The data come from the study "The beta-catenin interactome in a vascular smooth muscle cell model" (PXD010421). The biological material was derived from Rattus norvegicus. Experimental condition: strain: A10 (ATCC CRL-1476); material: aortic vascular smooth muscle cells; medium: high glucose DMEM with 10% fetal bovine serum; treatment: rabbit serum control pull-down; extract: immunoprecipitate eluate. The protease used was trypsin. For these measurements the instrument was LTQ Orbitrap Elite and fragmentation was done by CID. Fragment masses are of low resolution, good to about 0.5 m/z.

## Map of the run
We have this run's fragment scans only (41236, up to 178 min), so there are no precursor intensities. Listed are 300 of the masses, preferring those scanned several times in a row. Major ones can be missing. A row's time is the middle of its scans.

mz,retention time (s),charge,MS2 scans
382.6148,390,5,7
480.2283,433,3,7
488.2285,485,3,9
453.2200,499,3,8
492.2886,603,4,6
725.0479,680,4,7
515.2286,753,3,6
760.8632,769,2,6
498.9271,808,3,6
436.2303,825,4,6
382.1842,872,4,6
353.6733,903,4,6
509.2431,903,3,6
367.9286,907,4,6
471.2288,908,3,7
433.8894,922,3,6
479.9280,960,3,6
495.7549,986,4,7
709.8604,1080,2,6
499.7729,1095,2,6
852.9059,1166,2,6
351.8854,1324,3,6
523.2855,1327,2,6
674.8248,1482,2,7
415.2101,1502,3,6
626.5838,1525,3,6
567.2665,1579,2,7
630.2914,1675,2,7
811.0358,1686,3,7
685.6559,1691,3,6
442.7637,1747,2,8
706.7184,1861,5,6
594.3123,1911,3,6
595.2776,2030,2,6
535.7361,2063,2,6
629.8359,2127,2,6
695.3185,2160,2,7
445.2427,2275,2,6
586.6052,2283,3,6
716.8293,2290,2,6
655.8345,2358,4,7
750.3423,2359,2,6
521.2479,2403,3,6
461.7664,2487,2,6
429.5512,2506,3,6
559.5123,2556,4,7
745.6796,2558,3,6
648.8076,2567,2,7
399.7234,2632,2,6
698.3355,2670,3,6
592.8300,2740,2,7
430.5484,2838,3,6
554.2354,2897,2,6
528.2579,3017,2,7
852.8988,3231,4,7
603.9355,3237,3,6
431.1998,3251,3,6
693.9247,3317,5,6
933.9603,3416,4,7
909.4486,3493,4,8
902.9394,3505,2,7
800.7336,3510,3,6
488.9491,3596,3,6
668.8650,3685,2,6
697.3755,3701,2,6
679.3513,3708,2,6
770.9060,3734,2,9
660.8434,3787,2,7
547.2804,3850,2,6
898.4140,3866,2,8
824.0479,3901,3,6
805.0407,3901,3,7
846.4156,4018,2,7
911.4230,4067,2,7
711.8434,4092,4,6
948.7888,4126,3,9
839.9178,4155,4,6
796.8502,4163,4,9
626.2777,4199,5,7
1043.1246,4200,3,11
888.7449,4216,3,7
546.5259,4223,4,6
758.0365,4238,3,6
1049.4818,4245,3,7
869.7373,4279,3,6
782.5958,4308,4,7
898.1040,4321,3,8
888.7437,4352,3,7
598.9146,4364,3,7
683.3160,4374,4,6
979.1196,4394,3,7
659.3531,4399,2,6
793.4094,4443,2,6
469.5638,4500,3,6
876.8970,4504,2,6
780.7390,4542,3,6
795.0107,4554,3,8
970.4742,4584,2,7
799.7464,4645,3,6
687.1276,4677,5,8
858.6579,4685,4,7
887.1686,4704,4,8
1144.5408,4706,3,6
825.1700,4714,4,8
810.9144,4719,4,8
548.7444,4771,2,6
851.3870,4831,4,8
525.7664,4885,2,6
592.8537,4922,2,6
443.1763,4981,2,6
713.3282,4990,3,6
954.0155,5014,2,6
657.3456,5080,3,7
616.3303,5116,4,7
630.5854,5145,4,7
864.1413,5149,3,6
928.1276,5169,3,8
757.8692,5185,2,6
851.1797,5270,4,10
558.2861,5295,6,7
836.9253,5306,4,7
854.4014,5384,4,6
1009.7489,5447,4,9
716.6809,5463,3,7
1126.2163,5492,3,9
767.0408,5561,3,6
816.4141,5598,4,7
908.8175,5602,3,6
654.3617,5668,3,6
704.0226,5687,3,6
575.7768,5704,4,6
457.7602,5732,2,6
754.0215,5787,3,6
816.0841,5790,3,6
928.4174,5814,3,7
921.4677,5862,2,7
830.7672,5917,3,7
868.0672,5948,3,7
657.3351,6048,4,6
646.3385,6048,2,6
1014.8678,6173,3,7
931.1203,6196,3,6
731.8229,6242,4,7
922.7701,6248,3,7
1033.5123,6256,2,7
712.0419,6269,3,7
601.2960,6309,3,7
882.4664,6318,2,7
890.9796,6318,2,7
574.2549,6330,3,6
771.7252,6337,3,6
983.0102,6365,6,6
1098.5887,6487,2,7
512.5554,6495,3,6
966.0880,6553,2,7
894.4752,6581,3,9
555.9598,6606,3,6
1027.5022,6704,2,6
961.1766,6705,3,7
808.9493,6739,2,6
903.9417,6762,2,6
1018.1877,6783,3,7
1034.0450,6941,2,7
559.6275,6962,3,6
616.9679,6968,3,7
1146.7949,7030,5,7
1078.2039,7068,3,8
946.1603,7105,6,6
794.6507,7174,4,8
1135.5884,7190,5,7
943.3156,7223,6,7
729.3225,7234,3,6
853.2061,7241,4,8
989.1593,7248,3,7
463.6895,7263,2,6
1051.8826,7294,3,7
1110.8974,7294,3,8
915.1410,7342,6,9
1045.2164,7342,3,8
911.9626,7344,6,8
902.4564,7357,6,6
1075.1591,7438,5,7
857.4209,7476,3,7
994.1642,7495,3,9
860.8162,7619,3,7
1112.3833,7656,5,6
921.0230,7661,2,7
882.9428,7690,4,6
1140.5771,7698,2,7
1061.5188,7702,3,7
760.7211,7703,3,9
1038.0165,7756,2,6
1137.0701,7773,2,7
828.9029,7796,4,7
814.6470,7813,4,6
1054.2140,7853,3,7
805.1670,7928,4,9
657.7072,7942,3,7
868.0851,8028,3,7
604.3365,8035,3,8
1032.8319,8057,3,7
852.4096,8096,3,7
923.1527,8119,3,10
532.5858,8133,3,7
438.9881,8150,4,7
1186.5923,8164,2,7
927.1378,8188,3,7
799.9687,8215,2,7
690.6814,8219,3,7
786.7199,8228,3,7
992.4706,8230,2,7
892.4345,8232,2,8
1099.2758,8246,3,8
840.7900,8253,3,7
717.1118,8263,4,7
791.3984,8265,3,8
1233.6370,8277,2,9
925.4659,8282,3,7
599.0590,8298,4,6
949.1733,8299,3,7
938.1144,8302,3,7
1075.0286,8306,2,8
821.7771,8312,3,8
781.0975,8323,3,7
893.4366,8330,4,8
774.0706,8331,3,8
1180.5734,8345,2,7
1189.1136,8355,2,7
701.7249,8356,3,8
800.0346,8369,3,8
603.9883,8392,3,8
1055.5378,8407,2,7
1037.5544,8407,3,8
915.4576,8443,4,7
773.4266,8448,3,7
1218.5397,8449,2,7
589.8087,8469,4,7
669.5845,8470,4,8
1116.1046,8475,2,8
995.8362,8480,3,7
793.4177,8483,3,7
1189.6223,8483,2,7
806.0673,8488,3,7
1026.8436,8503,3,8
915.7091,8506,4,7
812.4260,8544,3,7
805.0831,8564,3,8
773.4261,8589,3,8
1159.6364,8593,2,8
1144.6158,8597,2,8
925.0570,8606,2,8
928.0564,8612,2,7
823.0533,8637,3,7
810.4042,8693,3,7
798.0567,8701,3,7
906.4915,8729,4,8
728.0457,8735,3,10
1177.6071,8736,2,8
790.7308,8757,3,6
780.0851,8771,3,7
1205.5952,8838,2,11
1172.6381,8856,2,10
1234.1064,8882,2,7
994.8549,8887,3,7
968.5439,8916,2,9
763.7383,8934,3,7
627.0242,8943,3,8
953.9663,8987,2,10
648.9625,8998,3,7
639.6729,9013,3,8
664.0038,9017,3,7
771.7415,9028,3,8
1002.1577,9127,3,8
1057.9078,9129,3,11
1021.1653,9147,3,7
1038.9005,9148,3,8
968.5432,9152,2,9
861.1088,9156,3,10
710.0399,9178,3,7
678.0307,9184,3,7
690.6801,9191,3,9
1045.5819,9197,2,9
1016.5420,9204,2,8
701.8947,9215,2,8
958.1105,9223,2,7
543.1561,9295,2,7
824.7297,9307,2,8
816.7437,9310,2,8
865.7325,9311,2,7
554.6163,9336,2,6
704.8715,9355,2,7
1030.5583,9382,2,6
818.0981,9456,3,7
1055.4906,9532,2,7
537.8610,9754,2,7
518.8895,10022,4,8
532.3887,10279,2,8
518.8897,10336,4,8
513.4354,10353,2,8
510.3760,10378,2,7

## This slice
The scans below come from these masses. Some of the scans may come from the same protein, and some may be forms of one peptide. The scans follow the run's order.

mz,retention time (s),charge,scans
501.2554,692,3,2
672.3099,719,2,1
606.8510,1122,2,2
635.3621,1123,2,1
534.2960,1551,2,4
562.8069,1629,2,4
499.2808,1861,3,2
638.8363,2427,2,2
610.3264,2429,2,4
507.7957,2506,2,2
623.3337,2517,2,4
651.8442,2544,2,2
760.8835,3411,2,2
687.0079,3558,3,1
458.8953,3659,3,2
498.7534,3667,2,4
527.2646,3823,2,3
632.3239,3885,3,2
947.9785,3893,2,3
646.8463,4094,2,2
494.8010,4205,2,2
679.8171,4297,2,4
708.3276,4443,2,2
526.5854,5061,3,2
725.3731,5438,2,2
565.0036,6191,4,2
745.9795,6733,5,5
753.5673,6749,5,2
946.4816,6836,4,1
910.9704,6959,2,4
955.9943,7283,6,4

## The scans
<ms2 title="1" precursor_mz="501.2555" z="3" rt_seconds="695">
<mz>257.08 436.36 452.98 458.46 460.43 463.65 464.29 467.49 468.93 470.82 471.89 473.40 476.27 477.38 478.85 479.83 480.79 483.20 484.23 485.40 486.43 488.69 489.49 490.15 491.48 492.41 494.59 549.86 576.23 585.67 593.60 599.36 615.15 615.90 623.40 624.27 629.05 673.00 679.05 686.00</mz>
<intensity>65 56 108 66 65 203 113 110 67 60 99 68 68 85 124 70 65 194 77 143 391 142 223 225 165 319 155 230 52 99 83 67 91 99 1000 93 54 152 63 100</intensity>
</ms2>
Explained peaks: b2 (257.08), y8 2+ (463.65), y4 (485.40), y10 2+ (549.86), b5 (576.23), b11 2+ (615.90), y11 2+ (623.40)
ID: (cam)-AQFGDKPSEGRPR
Assignment confidence: 35%
Other candidates: other, 65%
From: DNA-directed RNA polymerases I, II, and III subunit RPABC1 (Polr2e, B0BNE2), if the peptide is right

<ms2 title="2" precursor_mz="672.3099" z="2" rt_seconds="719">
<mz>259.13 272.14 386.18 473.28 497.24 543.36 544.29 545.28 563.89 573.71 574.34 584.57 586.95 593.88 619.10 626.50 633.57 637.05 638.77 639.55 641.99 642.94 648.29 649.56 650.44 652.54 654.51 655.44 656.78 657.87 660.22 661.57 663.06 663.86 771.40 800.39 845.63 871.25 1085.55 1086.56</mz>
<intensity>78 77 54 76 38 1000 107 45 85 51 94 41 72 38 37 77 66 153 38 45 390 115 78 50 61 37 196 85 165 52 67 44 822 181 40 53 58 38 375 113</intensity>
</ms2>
Explained peaks: b2 (259.13), y2 (272.14), y3 (386.18), y4 (473.28), y10 2+ (543.36), y5 (544.29), y11 2+ (586.95), prec-H2O 2+ (663.06), y7 (771.40), b7 (800.39), b8 (871.25), y10 (1085.55), y10 13C (1086.56)
ID: (cam)-NSPGC(cam)QVASNPR
Assignment confidence: 85%
Other candidates: other, 15%
From: 5'-3' exoribonuclease (Xrn2, A6K799)

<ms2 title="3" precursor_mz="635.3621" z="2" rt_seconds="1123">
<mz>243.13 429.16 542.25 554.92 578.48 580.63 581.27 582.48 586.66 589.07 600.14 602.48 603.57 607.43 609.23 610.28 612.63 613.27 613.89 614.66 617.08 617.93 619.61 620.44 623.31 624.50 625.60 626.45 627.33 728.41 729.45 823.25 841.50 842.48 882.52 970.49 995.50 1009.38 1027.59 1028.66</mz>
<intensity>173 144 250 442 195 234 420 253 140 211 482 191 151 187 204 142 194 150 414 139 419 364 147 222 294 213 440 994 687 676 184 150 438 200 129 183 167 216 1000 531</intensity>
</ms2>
Explained peaks: b2 (243.13), b4 (429.16), b5 (542.25), y11 2+ (578.48), prec-H2O 2+ (626.45), y6 (627.33), y7 (728.41), y7 13C (729.45), y8 (841.50), y8 13C (842.48), b9 (882.52), y9 (970.49), b10 (995.50), y10 (1027.59), y10 13C (1028.66)
ID: (cam)-GKGEITPAAIQK
Assignment confidence: 85%
Other candidates: other, 15%
From: SS18 subunit of BAF chromatin remodeling complex (Ss18, D4ABC5)

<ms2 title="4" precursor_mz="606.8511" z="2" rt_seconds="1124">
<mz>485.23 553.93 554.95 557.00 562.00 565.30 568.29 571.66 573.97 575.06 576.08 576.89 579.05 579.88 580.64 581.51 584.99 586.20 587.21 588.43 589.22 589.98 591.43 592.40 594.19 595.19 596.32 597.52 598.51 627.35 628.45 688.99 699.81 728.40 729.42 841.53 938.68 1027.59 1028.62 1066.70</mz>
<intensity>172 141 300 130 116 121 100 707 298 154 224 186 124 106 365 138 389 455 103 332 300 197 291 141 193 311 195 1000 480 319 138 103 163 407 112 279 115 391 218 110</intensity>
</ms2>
Against scan 3, this peptide measures about 57.02 Da lighter. Shared peaks include that scan's y6, y7, y8 and y10. Moved by the same mass: scan 3's b5 to 485.23.
Explained peaks: b5 (485.23), b6-H2O (568.29), b6 (586.20), b6 13C (587.21), prec-H2O 2+ (597.52), y6 (627.35), y6 13C (628.45), y7 (728.40), y7 13C (729.42), y8 (841.53), y10 (1027.59), y10 13C (1028.62), b11 (1066.70)
ID: GKGEITPAAIQK
Assignment confidence: 99%
From: SS18 subunit of BAF chromatin remodeling complex (Ss18, D4ABC5)

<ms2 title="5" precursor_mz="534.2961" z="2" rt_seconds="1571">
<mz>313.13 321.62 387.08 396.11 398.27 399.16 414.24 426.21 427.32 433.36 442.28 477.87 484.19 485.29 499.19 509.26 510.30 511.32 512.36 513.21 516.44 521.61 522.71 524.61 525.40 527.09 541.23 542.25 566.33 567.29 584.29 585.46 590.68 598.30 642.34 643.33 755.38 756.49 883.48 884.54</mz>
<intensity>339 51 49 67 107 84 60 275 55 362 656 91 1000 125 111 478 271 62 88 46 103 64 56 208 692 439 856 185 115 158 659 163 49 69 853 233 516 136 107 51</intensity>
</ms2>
Explained peaks: b3 (313.13), y6 2+ (321.62), y3 (387.08), a4 (398.27), b4 (426.21), b4 13C (427.32), y8 2+ (442.28), y9 2+ (477.87), y4 (484.19), y4 13C (485.29), b5-H2O (509.26), prec-H2O 2+ (525.40), y5 (541.23), y5 13C (542.25), b6-H2O (566.33), b6-NH3 (567.29), b6 (584.29), b6 13C (585.46), y6 (642.34), y6 13C (643.33), y7 (755.38), y7 13C (756.49), y8 (883.48), y8 13C (884.54)
ID: IAQITGPPDR
Assignment confidence: 99%
From: Far upstream element-binding protein 1 (Fubp1, Q32PX7)

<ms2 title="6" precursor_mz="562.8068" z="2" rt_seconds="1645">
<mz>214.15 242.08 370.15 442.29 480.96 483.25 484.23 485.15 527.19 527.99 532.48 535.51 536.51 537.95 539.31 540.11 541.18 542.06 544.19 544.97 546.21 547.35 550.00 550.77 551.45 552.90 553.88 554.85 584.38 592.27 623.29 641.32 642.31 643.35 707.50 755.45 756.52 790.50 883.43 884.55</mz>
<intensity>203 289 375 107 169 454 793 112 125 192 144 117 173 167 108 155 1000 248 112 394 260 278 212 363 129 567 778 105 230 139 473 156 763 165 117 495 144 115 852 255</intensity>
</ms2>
Against scan 5, this peptide measures about 57.02 Da heavier. The peaks in common include that scan's y4, y5, y6, y7, y8 and y8 2+. Moved by the same mass: scan 5's b3 to 370.15, b4 to 483.25, b6 to 641.32.
Explained peaks: a2 (214.15), b2 (242.08), b3 (370.15), y8 2+ (442.29), b4 (483.25), y4 (484.23), y4 13C (485.15), y5 (541.18), y5 13C (542.06), prec-H2O 2+ (553.88), b5 (584.38), b6-H2O (623.29), b6 (641.32), y6 (642.31), y6 13C (643.35), y7 (755.45), y7 13C (756.52), y8 (883.43), y8 13C (884.55)
ID: (cam)-IAQITGPPDR
Assignment confidence: 70%
Other candidates: other, 30%
From: Far upstream element-binding protein 1 (Fubp1, Q32PX7), if the peptide is right

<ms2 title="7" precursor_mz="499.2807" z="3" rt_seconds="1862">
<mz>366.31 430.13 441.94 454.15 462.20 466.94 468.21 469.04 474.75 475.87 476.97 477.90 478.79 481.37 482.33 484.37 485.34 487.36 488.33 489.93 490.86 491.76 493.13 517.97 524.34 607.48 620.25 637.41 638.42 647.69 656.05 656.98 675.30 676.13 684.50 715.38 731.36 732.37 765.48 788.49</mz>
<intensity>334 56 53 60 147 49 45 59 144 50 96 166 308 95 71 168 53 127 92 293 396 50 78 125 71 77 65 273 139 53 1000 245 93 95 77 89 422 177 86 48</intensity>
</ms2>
Explained peaks: y6 2+ (366.31), y7 2+ (430.13), y3 (462.20), b10 2+ (517.97), b5 (524.34), y11 2+ (607.48), b6 (637.41), b6 13C (638.42), y12 2+ (656.05), b12 2+ (675.30), y6 (731.36), y6 13C (732.37), b7 (765.48)
ID: (cam)-KPAAVLKPGDWEK
Assignment confidence: 65%
Other candidates: K(cam)PAAVLKPGDWEK, 5%; other, 30%
The site of the modification is ambiguous.
From: 5'-3' exoribonuclease (Xrn2, A6K799), if the peptide is right

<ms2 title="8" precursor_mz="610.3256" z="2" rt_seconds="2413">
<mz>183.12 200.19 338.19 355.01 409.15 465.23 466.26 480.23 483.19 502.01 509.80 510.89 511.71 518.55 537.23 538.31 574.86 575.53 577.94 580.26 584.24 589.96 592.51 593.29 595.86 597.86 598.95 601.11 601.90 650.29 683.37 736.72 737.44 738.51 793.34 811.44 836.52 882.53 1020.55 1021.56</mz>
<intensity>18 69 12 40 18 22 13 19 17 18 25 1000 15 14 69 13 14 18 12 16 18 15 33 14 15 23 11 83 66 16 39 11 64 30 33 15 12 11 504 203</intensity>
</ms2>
Explained peaks: b2 (200.19), y2 (338.19), b5-H2O (465.23), y4 (480.23), y10 2+ (510.89), y5 (537.23), y5 13C (538.31), prec-H2O 2+ (601.11), b7 (683.37), y7 (737.44), y7 13C (738.51), b9-H2O (793.34), b9 (811.44), y10 (1020.55), y10 13C (1021.56)
ID: AQPSVSLGAAYR
Assignment confidence: 99%
From: RNA-binding protein 14 (Rbm14, M0R9Q1)

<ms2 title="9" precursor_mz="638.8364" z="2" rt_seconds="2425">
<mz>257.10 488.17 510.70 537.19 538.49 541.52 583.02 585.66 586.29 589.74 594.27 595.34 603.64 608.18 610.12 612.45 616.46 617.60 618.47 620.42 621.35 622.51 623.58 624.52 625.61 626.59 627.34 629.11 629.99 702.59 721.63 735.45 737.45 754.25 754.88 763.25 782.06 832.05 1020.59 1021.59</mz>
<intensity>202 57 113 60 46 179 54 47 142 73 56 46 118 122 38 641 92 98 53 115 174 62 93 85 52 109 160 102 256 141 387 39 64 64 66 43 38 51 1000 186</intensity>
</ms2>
Explained peaks: b2 (257.10), y10 2+ (510.70), y5 (537.19), b6 (627.34), prec-H2O 2+ (629.99), y7 (737.45), y10 (1020.59), y10 13C (1021.59)
ID: (cam)-AQPSVSLGAAYR
Assignment confidence: 25%
Other candidates: other, 75%
From: RNA-binding protein 14 (Rbm14, M0R9Q1), if the peptide is right

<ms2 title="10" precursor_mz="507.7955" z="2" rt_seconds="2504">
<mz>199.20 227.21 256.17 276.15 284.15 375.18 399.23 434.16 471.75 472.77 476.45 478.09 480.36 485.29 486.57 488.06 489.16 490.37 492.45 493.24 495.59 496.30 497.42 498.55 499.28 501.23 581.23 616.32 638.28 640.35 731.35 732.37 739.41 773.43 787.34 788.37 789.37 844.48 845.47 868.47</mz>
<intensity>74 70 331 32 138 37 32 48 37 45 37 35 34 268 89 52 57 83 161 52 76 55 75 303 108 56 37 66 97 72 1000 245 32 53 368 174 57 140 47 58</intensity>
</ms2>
Explained peaks: a2 (256.17), y2 (276.15), b2 (284.15), y3 (375.18), b3 (399.23), prec-H2O 2+ (498.55), y5 (616.32), b5 (640.35), y6 (731.35), y6 13C (732.37), b6 (739.41), y7 (844.48), y7 13C (845.47), b7 (868.47)
ID: (cam)-LLDQIVEK
Assignment confidence: 85%
Other candidates: other, 15%
From: Far upstream element-binding protein 1 (Fubp1, Q32PX7)

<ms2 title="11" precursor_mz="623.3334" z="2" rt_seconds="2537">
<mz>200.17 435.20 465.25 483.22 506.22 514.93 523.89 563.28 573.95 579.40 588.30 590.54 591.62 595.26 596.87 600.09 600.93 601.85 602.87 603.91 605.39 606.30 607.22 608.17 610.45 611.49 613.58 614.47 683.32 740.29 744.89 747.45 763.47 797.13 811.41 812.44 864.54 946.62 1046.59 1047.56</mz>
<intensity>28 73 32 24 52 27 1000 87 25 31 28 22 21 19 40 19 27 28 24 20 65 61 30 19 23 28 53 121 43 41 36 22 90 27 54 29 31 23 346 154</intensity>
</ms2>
Explained peaks: b2 (200.17), y3 (435.20), b5-H2O (465.25), b5 (483.22), y4 (506.22), y10 2+ (523.89), y5 (563.28), prec-H2O 2+ (614.47), b7 (683.32), b8 (740.29), y7 (763.47), b9 (811.41), b9 13C (812.44), y10 (1046.59), y10 13C (1047.56)
ID: AQPSVSLGAPYR
Assignment confidence: 99%
From: RNA-binding protein 14 (Rbm14, M0R9Q1)

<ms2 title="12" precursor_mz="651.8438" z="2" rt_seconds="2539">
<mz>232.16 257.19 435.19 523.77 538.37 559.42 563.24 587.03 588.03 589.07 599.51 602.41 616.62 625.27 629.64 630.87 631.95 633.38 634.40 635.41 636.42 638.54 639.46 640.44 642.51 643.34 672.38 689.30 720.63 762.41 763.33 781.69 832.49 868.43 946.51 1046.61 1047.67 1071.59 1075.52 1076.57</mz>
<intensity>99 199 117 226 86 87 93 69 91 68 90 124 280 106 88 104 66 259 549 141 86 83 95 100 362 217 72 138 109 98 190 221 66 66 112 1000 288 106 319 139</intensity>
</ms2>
Explained peaks: b2 (257.19), y3 (435.19), y10 2+ (523.77), y5 (563.24), y11 2+ (588.03), prec-H2O 2+ (642.51), y7 (763.33), b9 (868.43), y10 (1046.61), y10 13C (1047.67)
ID: (cam)-AQPSVSLGAPYR
Assignment confidence: 35%
Other candidates: other, 65%
From: RNA-binding protein 14 (Rbm14, M0R9Q1), if the peptide is right

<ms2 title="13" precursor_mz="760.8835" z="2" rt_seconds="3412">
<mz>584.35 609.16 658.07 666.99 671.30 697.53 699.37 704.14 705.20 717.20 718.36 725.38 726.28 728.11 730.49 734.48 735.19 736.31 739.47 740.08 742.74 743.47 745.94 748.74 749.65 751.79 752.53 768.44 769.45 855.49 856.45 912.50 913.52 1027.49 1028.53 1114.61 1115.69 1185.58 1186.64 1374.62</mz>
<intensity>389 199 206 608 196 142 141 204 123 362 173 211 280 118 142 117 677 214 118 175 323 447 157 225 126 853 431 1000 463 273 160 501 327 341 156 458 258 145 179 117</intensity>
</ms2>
Explained peaks: y6 (584.35), b6 (609.16), y14 2+ (666.99), y7 (671.30), prec-H2O 2+ (751.79), y8 (768.44), y8 13C (769.45), y9 (855.49), y9 13C (856.45), y10 (912.50), y10 13C (913.52), y11 (1027.49), y11 13C (1028.53), y12 (1114.61), y12 13C (1115.69), y13 (1185.58), b15 (1374.62)
ID: TSFASDGSPSPLGGLK
Assignment confidence: 99%
From: 5'-3' exoribonuclease (Xrn2, A6K799)

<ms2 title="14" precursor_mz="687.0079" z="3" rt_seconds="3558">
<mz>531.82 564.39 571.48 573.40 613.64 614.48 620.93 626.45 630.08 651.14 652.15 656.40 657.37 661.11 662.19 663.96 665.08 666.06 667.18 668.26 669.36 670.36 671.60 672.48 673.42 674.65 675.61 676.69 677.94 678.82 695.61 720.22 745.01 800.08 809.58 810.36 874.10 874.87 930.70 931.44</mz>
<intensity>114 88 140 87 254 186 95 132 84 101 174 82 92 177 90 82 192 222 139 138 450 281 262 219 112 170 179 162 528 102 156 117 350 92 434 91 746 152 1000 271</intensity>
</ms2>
Explained peaks: b5 (571.48), y11 2+ (695.61), y12 2+ (745.01), y13 2+ (809.58), y14 2+ (874.10), y15 2+ or b8 (930.70)
ID: (cam)-AALEEVYPDLTPEENRR
Assignment confidence: 35%
Other candidates: other, 65%
From: 5'-3' exoribonuclease (Xrn2, A6K799), if the peptide is right

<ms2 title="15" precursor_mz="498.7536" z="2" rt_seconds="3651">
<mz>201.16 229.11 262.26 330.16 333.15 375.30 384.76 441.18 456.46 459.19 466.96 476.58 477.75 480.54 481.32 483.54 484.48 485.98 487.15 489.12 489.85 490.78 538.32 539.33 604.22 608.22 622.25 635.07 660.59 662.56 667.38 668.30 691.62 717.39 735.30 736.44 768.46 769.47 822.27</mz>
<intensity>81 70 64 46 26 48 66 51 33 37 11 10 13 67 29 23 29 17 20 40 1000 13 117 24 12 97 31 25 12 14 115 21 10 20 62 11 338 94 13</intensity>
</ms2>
Explained peaks: a2 (201.16), b2 (229.11), y2 (262.26), b3 (330.16), y3 (375.30), y6 2+ (384.76), b4-H2O (441.18), b4 (459.19), prec-H2O 2+ (489.85), y4 (538.32), y4 13C (539.33), b5-H2O (604.22), b5 (622.25), y5 (667.38), y5 13C (668.30), b6-H2O (717.39), b6 (735.30), b6 13C (736.44), y6 (768.46), y6 13C (769.47)
ID: DLTEYLSR
Assignment confidence: 99%
From: Heterogeneous nuclear ribonucleoprotein D-like (Hnrnpdl, Q3SWU3)

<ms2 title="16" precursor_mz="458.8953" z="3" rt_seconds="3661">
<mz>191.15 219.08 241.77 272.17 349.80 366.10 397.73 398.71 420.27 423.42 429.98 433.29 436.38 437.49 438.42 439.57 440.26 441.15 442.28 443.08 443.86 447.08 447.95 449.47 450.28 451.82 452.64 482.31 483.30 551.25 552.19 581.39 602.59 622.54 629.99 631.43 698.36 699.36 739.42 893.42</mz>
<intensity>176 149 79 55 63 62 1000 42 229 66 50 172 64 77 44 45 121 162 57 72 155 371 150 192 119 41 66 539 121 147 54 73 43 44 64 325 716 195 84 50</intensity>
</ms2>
Explained peaks: y4 2+ (241.77), y2 (272.17), b8 2+ (397.73), y8-H2O 2+ (443.86), b9 2+ (447.08), y8 2+ (452.64), y4 (482.31), y4 13C (483.30), y5 (581.39), y12 2+ (631.43), b9 (893.42)
ID: IGGNEGIDVPIPR + a calcium ion in place of two protons (+37.947 Da) (site open)
Assignment confidence: 90%
From: Far upstream element-binding protein 1 (Fubp1, Q32PX7)

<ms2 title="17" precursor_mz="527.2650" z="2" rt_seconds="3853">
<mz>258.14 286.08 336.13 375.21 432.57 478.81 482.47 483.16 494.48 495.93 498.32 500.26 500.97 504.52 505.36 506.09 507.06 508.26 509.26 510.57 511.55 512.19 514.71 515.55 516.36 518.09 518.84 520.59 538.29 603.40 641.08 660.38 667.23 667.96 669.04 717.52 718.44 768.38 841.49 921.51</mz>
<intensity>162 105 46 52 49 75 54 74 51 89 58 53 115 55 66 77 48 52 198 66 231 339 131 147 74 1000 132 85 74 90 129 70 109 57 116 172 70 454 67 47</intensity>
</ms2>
Against scan 15, the neutral mass is about 57.02 Da heavier. The peaks in common include scan 15's y3, y4, y5 and y6. Shifted by that mass: that scan's b2 to 286.08.
Explained peaks: a2 (258.14), b2 (286.08), y3 (375.21), b4-H2O (498.32), prec-H2O 2+ (518.09), y4 (538.29), y5 (667.23), y6 (768.38)
ID: (cam)-DLTEYLSR
Assignment confidence: 50%
Other candidates: D(cam)LTEYLSR, 10%; other, 40%
The site of the modification is ambiguous.
From: Heterogeneous nuclear ribonucleoprotein D-like (Hnrnpdl, Q3SWU3), if the peptide is right

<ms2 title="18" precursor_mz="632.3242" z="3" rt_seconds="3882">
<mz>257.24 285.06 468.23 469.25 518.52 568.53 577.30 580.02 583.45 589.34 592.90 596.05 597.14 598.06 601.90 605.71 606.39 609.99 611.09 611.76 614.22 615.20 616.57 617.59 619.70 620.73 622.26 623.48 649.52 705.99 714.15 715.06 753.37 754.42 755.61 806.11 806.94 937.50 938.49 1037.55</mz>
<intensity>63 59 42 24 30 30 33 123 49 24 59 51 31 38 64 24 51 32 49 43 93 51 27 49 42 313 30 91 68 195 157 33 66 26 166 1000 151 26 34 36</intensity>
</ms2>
Explained peaks: a2 (257.24), b2 (285.06), b4-NH3 (468.23), y12 2+ (592.90), b12 2+ (620.73), y14 2+ (705.99), y7 (753.37), y7 13C (754.42), y15 2+ (755.61), y16 2+ (806.11)
ID: (cam)-NLTVILSDASAPGEGEHK
Assignment confidence: 30%
Other candidates: other, 70%
From: 5'-3' exoribonuclease (Xrn2, A6K799), if the peptide is right

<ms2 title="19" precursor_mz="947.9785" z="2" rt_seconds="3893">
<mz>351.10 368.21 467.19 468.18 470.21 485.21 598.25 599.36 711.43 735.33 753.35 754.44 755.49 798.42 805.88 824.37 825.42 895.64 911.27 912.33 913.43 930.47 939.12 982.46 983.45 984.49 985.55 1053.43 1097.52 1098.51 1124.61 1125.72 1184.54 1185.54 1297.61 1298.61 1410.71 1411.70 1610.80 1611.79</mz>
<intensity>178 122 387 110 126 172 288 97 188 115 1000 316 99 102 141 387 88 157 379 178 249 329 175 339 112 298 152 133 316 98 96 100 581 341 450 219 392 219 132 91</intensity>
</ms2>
Explained peaks: b3-H2O (368.21), b4-H2O (467.19), y4 (470.21), b4 (485.21), b5 (598.25), b6 (711.43), y7-H2O (735.33), y7 (753.35), y7 13C (754.44), b7 (798.42), y16 2+ (805.88), y8 (824.37), y8 13C (825.42), y9 (911.27), y9 13C (912.33), b8 (913.43), prec-H2O 2+ (939.12), y10 (982.46), y10 13C (983.45), b9 (984.49), b9 13C (985.55), y11 (1097.52), y11 13C (1098.51), b11-H2O (1124.61), y12 (1184.54), y12 13C (1185.54), y13 (1297.61), y13 13C (1298.61), y14 (1410.71), y14 13C (1411.70), y16 (1610.80), b16 (1611.79)
ID: (cam)-NLTVILSDASAPGEGEHK
Assignment confidence: 75%
Other candidates: other, 25%
From: 5'-3' exoribonuclease (Xrn2, A6K799), if the peptide is right

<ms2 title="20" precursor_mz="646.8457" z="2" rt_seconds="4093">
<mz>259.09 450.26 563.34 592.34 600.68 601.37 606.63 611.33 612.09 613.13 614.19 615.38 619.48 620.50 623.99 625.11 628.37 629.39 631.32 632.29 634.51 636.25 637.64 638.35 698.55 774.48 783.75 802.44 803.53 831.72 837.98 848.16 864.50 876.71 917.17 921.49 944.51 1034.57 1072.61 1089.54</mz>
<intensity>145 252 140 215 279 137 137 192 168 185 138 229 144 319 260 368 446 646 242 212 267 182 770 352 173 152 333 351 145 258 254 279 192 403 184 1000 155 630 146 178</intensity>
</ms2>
Explained peaks: b2 (259.09), y4 (450.26), y5 (563.34), b6 (631.32), prec-H2O 2+ (637.64), y8 (864.50), y9 (921.49), y10 (1034.57), b10-NH3 (1072.61), b10 (1089.54)
ID: (cam)-NSLGSDVLFVGK
Assignment confidence: 40%
Other candidates: other, 60%
From: 5'-3' exoribonuclease (Xrn2, A6K799), if the peptide is right

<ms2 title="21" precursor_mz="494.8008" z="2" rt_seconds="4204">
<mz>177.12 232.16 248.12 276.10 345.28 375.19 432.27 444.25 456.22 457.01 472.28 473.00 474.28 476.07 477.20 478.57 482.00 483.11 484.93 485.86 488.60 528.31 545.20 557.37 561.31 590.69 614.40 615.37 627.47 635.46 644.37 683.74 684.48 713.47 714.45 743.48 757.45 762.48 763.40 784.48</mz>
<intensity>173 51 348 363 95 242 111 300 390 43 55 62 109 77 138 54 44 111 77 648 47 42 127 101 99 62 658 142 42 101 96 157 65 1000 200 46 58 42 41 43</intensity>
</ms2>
Explained peaks: a1 (177.12), y2 (232.16), a2 (248.12), b2 (276.10), y3 (345.28), b3 (375.19), b4 (432.27), y4 (444.25), prec-H2O 2+ (485.86), b5-NH3 (528.31), b5 (545.20), y5 (557.37), y6 (614.40), y6 13C (615.37), b6 (644.37), y7 (713.47), y7 13C (714.45), b7 (757.45), y8 (784.48)
ID: (cam)-FAVGIVIGR
Assignment confidence: 80%
Other candidates: other, 20%
From: Far upstream element-binding protein 1 (Fubp1, Q32PX7), if the peptide is right

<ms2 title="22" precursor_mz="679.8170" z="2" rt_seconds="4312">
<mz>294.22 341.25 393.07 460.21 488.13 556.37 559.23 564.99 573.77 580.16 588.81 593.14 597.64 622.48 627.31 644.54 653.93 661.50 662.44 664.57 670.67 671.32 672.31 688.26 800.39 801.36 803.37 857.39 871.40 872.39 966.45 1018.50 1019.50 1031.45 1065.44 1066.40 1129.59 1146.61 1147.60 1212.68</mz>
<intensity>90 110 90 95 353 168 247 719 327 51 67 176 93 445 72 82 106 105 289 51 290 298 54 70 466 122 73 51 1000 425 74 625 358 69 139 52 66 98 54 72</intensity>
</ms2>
Explained peaks: y2 (294.22), b3 (341.25), y3 (393.07), a4 (460.21), b4 (488.13), y4 (556.37), b5 (559.23), y9-H2O 2+ (564.99), y9 2+ (573.77), y10 2+ (622.48), prec-H2O 2+ (670.67), y5 (671.32), y5 13C (672.31), b6 (688.26), y6 (800.39), y6 13C (801.36), b7 (803.37), y7 (871.40), y7 13C (872.39), b8 (966.45), y8 (1018.50), y8 13C (1019.50), b9 (1065.44), b9 13C (1066.40), y9-NH3 (1129.59), y9 (1146.61), y9 13C (1147.60), b10 (1212.68)
ID: DPQFAEDYVFK
Assignment confidence: 99%
From: 5'-3' exoribonuclease (Xrn2, A6K799)

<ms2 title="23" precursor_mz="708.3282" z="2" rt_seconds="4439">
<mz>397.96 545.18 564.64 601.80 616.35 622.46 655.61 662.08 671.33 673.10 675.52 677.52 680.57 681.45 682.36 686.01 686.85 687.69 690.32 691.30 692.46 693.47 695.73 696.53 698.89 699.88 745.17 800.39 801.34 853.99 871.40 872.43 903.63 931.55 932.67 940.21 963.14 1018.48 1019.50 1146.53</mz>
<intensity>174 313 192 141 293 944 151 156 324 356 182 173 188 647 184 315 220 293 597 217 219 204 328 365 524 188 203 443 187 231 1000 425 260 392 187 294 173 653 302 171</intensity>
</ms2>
Compared with scan 22, the neutral mass is about 57.02 Da heavier. The peaks in common include scan 22's y5, y6, y7, y8, y9 and y10 2+. Moved by the same mass: scan 22's b4 to 545.18, b5 to 616.35, b6 to 745.17.
Explained peaks: b4 (545.18), b5 (616.35), y10 2+ (622.46), y5 (671.33), b6 (745.17), y6 (800.39), y6 13C (801.34), y7 (871.40), y7 13C (872.43), y8 (1018.48), y8 13C (1019.50), y9 (1146.53)
ID: (cam)-DPQFAEDYVFK
Assignment confidence: 60%
Other candidates: D(cam)PQFAEDYVFK, 30%
The site of the modification is ambiguous.
From: 5'-3' exoribonuclease (Xrn2, A6K799)

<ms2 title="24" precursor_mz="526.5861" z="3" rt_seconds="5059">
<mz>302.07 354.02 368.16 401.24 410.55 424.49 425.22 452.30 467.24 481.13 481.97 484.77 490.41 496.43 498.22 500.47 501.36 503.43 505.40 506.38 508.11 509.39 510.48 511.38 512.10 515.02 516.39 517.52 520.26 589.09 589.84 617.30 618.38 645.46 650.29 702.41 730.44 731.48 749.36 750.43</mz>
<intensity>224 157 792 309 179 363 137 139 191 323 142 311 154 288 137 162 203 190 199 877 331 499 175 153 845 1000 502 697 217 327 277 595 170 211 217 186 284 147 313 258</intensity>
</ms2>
Explained peaks: b6 2+ (368.16), y3 (401.24), b7 2+ (424.49), b8 2+ (481.13), y4-H2O (498.22), y4 (516.39), b10 2+ (589.09), y5 (617.30), y5 13C (618.38), y11 2+ (645.46), b12 2+ (702.41), y6 (730.44), y6 13C (731.48)
ID: C(cam)QHAAEIITDLLR and a calcium ion in place of two protons (+37.947 Da), position not fixed by the fragments
Assignment confidence: 90%
From: Far upstream element-binding protein 1 (Fubp1, Q32PX7)

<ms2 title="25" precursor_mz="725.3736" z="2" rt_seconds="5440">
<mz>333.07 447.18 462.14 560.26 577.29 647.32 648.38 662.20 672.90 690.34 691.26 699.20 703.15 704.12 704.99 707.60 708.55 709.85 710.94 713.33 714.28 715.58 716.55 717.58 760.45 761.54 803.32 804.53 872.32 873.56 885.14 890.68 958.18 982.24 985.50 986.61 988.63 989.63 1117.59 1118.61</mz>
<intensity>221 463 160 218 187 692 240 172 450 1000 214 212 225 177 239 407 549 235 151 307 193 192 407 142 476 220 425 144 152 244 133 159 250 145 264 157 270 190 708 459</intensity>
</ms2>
Explained peaks: b2 (333.07), y3 (447.18), b3 (462.14), y4 or b4-NH3 (560.26), b4 (577.29), y5 (647.32), y5 13C (648.38), b5 (690.34), b5 13C (691.26), prec-H2O 2+ (716.55), y6 (760.45), y6 13C (761.54), b6 (803.32), b7-H2O (872.32), y7 (873.56), b8-H2O (985.50), b8-H2O 13C (986.61), y8 (988.63), y8 13C (989.63), y9 (1117.59), y9 13C (1118.61)
ID: (cam)-FQEDIISIWNK
Assignment confidence: 70%
Other candidates: other, 30%
From: Cholinergic receptor nicotinic gamma subunit (Eif4e2, A0A0G2K933), if the peptide is right

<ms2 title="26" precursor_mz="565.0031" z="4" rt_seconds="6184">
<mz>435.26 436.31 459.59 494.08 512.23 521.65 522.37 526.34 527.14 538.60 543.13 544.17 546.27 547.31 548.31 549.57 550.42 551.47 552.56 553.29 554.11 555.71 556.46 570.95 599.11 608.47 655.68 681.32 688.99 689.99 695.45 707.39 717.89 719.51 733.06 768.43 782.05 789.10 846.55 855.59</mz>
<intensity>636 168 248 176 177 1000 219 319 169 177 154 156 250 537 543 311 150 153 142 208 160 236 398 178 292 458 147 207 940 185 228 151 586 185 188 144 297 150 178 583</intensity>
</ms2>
Explained peaks: y3 (435.26), y3 13C (436.31), y4 (548.31), b6 (681.32), y11 2+ or b12 2+ (688.99), y5 (695.45), b7 (768.43), b14 2+ (782.05), y13 2+ (789.10), y14 2+ or b15-H2O 2+ (846.55), b15 2+ (855.59)
ID: HDELADSLPC(cam)AEGEFIFLR and a calcium ion in place of two protons (+37.947 Da), position not fixed by the fragments
Assignment confidence: 40%
Other candidates: other, 60%
From: 5'-3' exoribonuclease (Xrn2, A6K799), if the peptide is right

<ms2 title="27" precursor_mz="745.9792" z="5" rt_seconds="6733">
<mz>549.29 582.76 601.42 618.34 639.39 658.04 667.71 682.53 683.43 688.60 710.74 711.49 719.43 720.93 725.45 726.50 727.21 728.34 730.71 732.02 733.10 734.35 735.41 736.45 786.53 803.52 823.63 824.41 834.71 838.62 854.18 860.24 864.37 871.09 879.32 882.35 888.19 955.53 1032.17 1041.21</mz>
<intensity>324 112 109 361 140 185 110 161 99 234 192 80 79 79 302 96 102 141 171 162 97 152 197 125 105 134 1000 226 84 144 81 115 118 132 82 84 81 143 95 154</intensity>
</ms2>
Explained peaks: b10 2+ (601.42), y11 2+ (618.34), y6 (639.39), b11 2+ (658.04), y13 2+ (725.45), b13 2+ (803.52), y15 2+ (823.63), b14 2+ (854.18), y16 2+ (888.19), b18 2+ (1041.21)
ID: VHPLHDFILELYQTGSTEPVDVPPELC(cam)HGIQGK
Assignment confidence: 90%
From: 5'-3' exoribonuclease (Xrn2, A6K799)

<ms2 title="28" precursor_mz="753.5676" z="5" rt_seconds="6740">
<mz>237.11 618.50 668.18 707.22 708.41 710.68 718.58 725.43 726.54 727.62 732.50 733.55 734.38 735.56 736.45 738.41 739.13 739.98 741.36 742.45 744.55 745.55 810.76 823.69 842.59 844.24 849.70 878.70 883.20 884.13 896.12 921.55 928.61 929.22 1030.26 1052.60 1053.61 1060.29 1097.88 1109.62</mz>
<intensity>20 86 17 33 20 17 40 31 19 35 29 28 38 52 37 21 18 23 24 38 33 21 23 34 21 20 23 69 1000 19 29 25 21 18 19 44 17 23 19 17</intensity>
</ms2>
Explained peaks: none
ID: unknown

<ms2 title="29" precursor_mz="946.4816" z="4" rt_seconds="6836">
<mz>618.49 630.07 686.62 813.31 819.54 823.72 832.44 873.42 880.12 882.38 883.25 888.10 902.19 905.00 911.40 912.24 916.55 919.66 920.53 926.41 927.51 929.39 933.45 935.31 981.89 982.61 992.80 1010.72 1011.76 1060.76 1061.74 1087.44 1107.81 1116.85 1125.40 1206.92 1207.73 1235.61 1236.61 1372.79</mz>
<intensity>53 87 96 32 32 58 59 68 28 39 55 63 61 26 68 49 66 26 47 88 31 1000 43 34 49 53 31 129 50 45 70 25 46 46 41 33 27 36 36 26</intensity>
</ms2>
Explained peaks: b10 2+ (630.07), b11 2+ (686.62), y16 2+ (888.10), y17-H2O 2+ (929.39), y18 2+ (981.89), y19 2+ (1010.72), y11 (1235.61)
ID: (cam)-VHPLHDFILELYQTGSTEPVDVPPELC(cam)HGIQGK
Assignment confidence: 20%
Other candidates: VHPLH(cam)DFILELYQTGSTEPVDVPPELC(cam)HGIQGK, 5%; VH(cam)PLHDFILELYQTGSTEPVDVPPELC(cam)HGIQGK, 5%; other, 70%
The site of the modification is ambiguous.
From: 5'-3' exoribonuclease (Xrn2, A6K799), if the peptide is right

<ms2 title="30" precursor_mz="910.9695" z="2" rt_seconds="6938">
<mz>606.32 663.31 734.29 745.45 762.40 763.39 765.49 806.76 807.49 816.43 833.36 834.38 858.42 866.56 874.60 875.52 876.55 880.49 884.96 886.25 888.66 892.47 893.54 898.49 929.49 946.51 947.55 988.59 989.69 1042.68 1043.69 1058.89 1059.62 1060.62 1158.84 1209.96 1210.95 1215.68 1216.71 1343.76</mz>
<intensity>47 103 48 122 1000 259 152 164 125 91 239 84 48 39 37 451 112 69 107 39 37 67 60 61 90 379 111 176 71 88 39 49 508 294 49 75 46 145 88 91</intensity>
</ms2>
Explained peaks: b4 (606.32), b5 (663.31), a6 (734.29), b6-NH3 or y6-NH3 (745.45), y6 or b6 (762.40), y13 2+ (765.49), b7-NH3 (816.43), b7 (833.36), b7 13C (834.38), y7-NH3 (858.42), y7 (875.52), y7 13C (876.55), b8-NH3 (929.49), b8 (946.51), b8 13C (947.55), y8 (988.59), y8 13C (989.69), y9-NH3 or b9-NH3 (1042.68), y9 (1059.62), y9 13C (1060.62), y11 (1215.68), y11 13C (1216.71), y12 (1343.76)
ID: (cam)-YAWQGVALLPFVDER
Assignment confidence: 70%
Other candidates: other, 30%
From: 5'-3' exoribonuclease (Xrn2, A6K799), if the peptide is right

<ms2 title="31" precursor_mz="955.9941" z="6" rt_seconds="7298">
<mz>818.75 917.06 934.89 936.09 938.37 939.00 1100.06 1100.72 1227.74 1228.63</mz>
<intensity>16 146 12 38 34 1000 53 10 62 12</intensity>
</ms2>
Explained peaks: none
ID: unknown

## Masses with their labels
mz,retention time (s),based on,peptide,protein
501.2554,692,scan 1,(cam)-AQFGDKPSEGRPR (only a guess),"Polr2e, if the peptide is right"
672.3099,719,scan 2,(cam)-NSPGC(cam)QVASNPR,Xrn2
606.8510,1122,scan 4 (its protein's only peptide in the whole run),GKGEITPAAIQK,Ss18 (rests on one peptide)
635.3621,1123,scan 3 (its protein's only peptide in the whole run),(cam)-GKGEITPAAIQK,Ss18 (rests on one peptide)
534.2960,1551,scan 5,IAQITGPPDR,Fubp1
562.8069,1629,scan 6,(cam)-IAQITGPPDR (uncertain),"Fubp1, if the peptide is right"
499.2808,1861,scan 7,(cam)-KPAAVLKPGDWEK (uncertain),"Xrn2, if the peptide is right"
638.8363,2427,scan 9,(cam)-AQPSVSLGAAYR (only a guess),"Rbm14, if the peptide is right"
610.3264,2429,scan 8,AQPSVSLGAAYR,Rbm14
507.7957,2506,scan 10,(cam)-LLDQIVEK,Fubp1
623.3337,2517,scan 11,AQPSVSLGAPYR,Rbm14
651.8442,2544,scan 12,(cam)-AQPSVSLGAPYR (only a guess),"Rbm14, if the peptide is right"
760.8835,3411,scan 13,TSFASDGSPSPLGGLK,Xrn2
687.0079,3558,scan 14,(cam)-AALEEVYPDLTPEENRR (only a guess),"Xrn2, if the peptide is right"
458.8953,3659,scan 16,IGGNEGIDVPIPR with a calcium ion in place of two protons (+37.947 Da); the site is not settled,Fubp1
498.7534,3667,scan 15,DLTEYLSR,Hnrnpdl
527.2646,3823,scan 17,(cam)-DLTEYLSR (uncertain),"Hnrnpdl, if the peptide is right"
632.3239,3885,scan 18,(cam)-NLTVILSDASAPGEGEHK (only a guess),"Xrn2, if the peptide is right"
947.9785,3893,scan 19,(cam)-NLTVILSDASAPGEGEHK (uncertain),"Xrn2, if the peptide is right"
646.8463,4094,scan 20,(cam)-NSLGSDVLFVGK (only a guess),"Xrn2, if the peptide is right"
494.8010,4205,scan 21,(cam)-FAVGIVIGR (uncertain),"Fubp1, if the peptide is right"
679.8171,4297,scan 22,DPQFAEDYVFK,Xrn2
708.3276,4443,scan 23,(cam)-DPQFAEDYVFK (site uncertain),Xrn2
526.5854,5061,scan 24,"C(cam)QHAAEIITDLLR plus a calcium ion in place of two protons (+37.947 Da), site not determined",Fubp1
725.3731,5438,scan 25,(cam)-FQEDIISIWNK (uncertain),"Eif4e2, if the peptide is right"
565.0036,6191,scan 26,HDELADSLPC(cam)AEGEFIFLR with a calcium ion in place of two protons (+37.947 Da); the site is not settled (only a guess),"Xrn2, if the peptide is right"
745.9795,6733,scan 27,VHPLHDFILELYQTGSTEPVDVPPELC(cam)HGIQGK,Xrn2
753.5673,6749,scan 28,unknown,-
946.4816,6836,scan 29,(cam)-VHPLHDFILELYQTGSTEPVDVPPELC(cam)HGIQGK (only a guess),"Xrn2, if the peptide is right"
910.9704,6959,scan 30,(cam)-YAWQGVALLPFVDER (uncertain),"Xrn2, if the peptide is right"
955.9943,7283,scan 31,unknown,-

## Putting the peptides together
- Scans 2, 13, 22, 23 and 27: 4 peptides of 5'-3' exoribonuclease (Xrn2, A6K799). These scans cover residues 447-458, 478-493, 689-721 and 757-767 of its 951 residues. Scans 7, 14, 18, 19, 20, 26, 29 and 30 may belong here too.
- Scans 5, 10, 16 and 24: 4 peptides of Far upstream element-binding protein 1 (Fubp1, Q32PX7). These scans cover residues 158-165, 267-279 and 317-339 of its 639 residues. Scans 6 and 21 may belong here too.
- Scans 8 and 11: 2 peptides of RNA-binding protein 14 (Rbm14, M0R9Q1). These scans cover residues 239-250 and 275-286 of its 669 residues. Scans 9 and 12 may belong here too.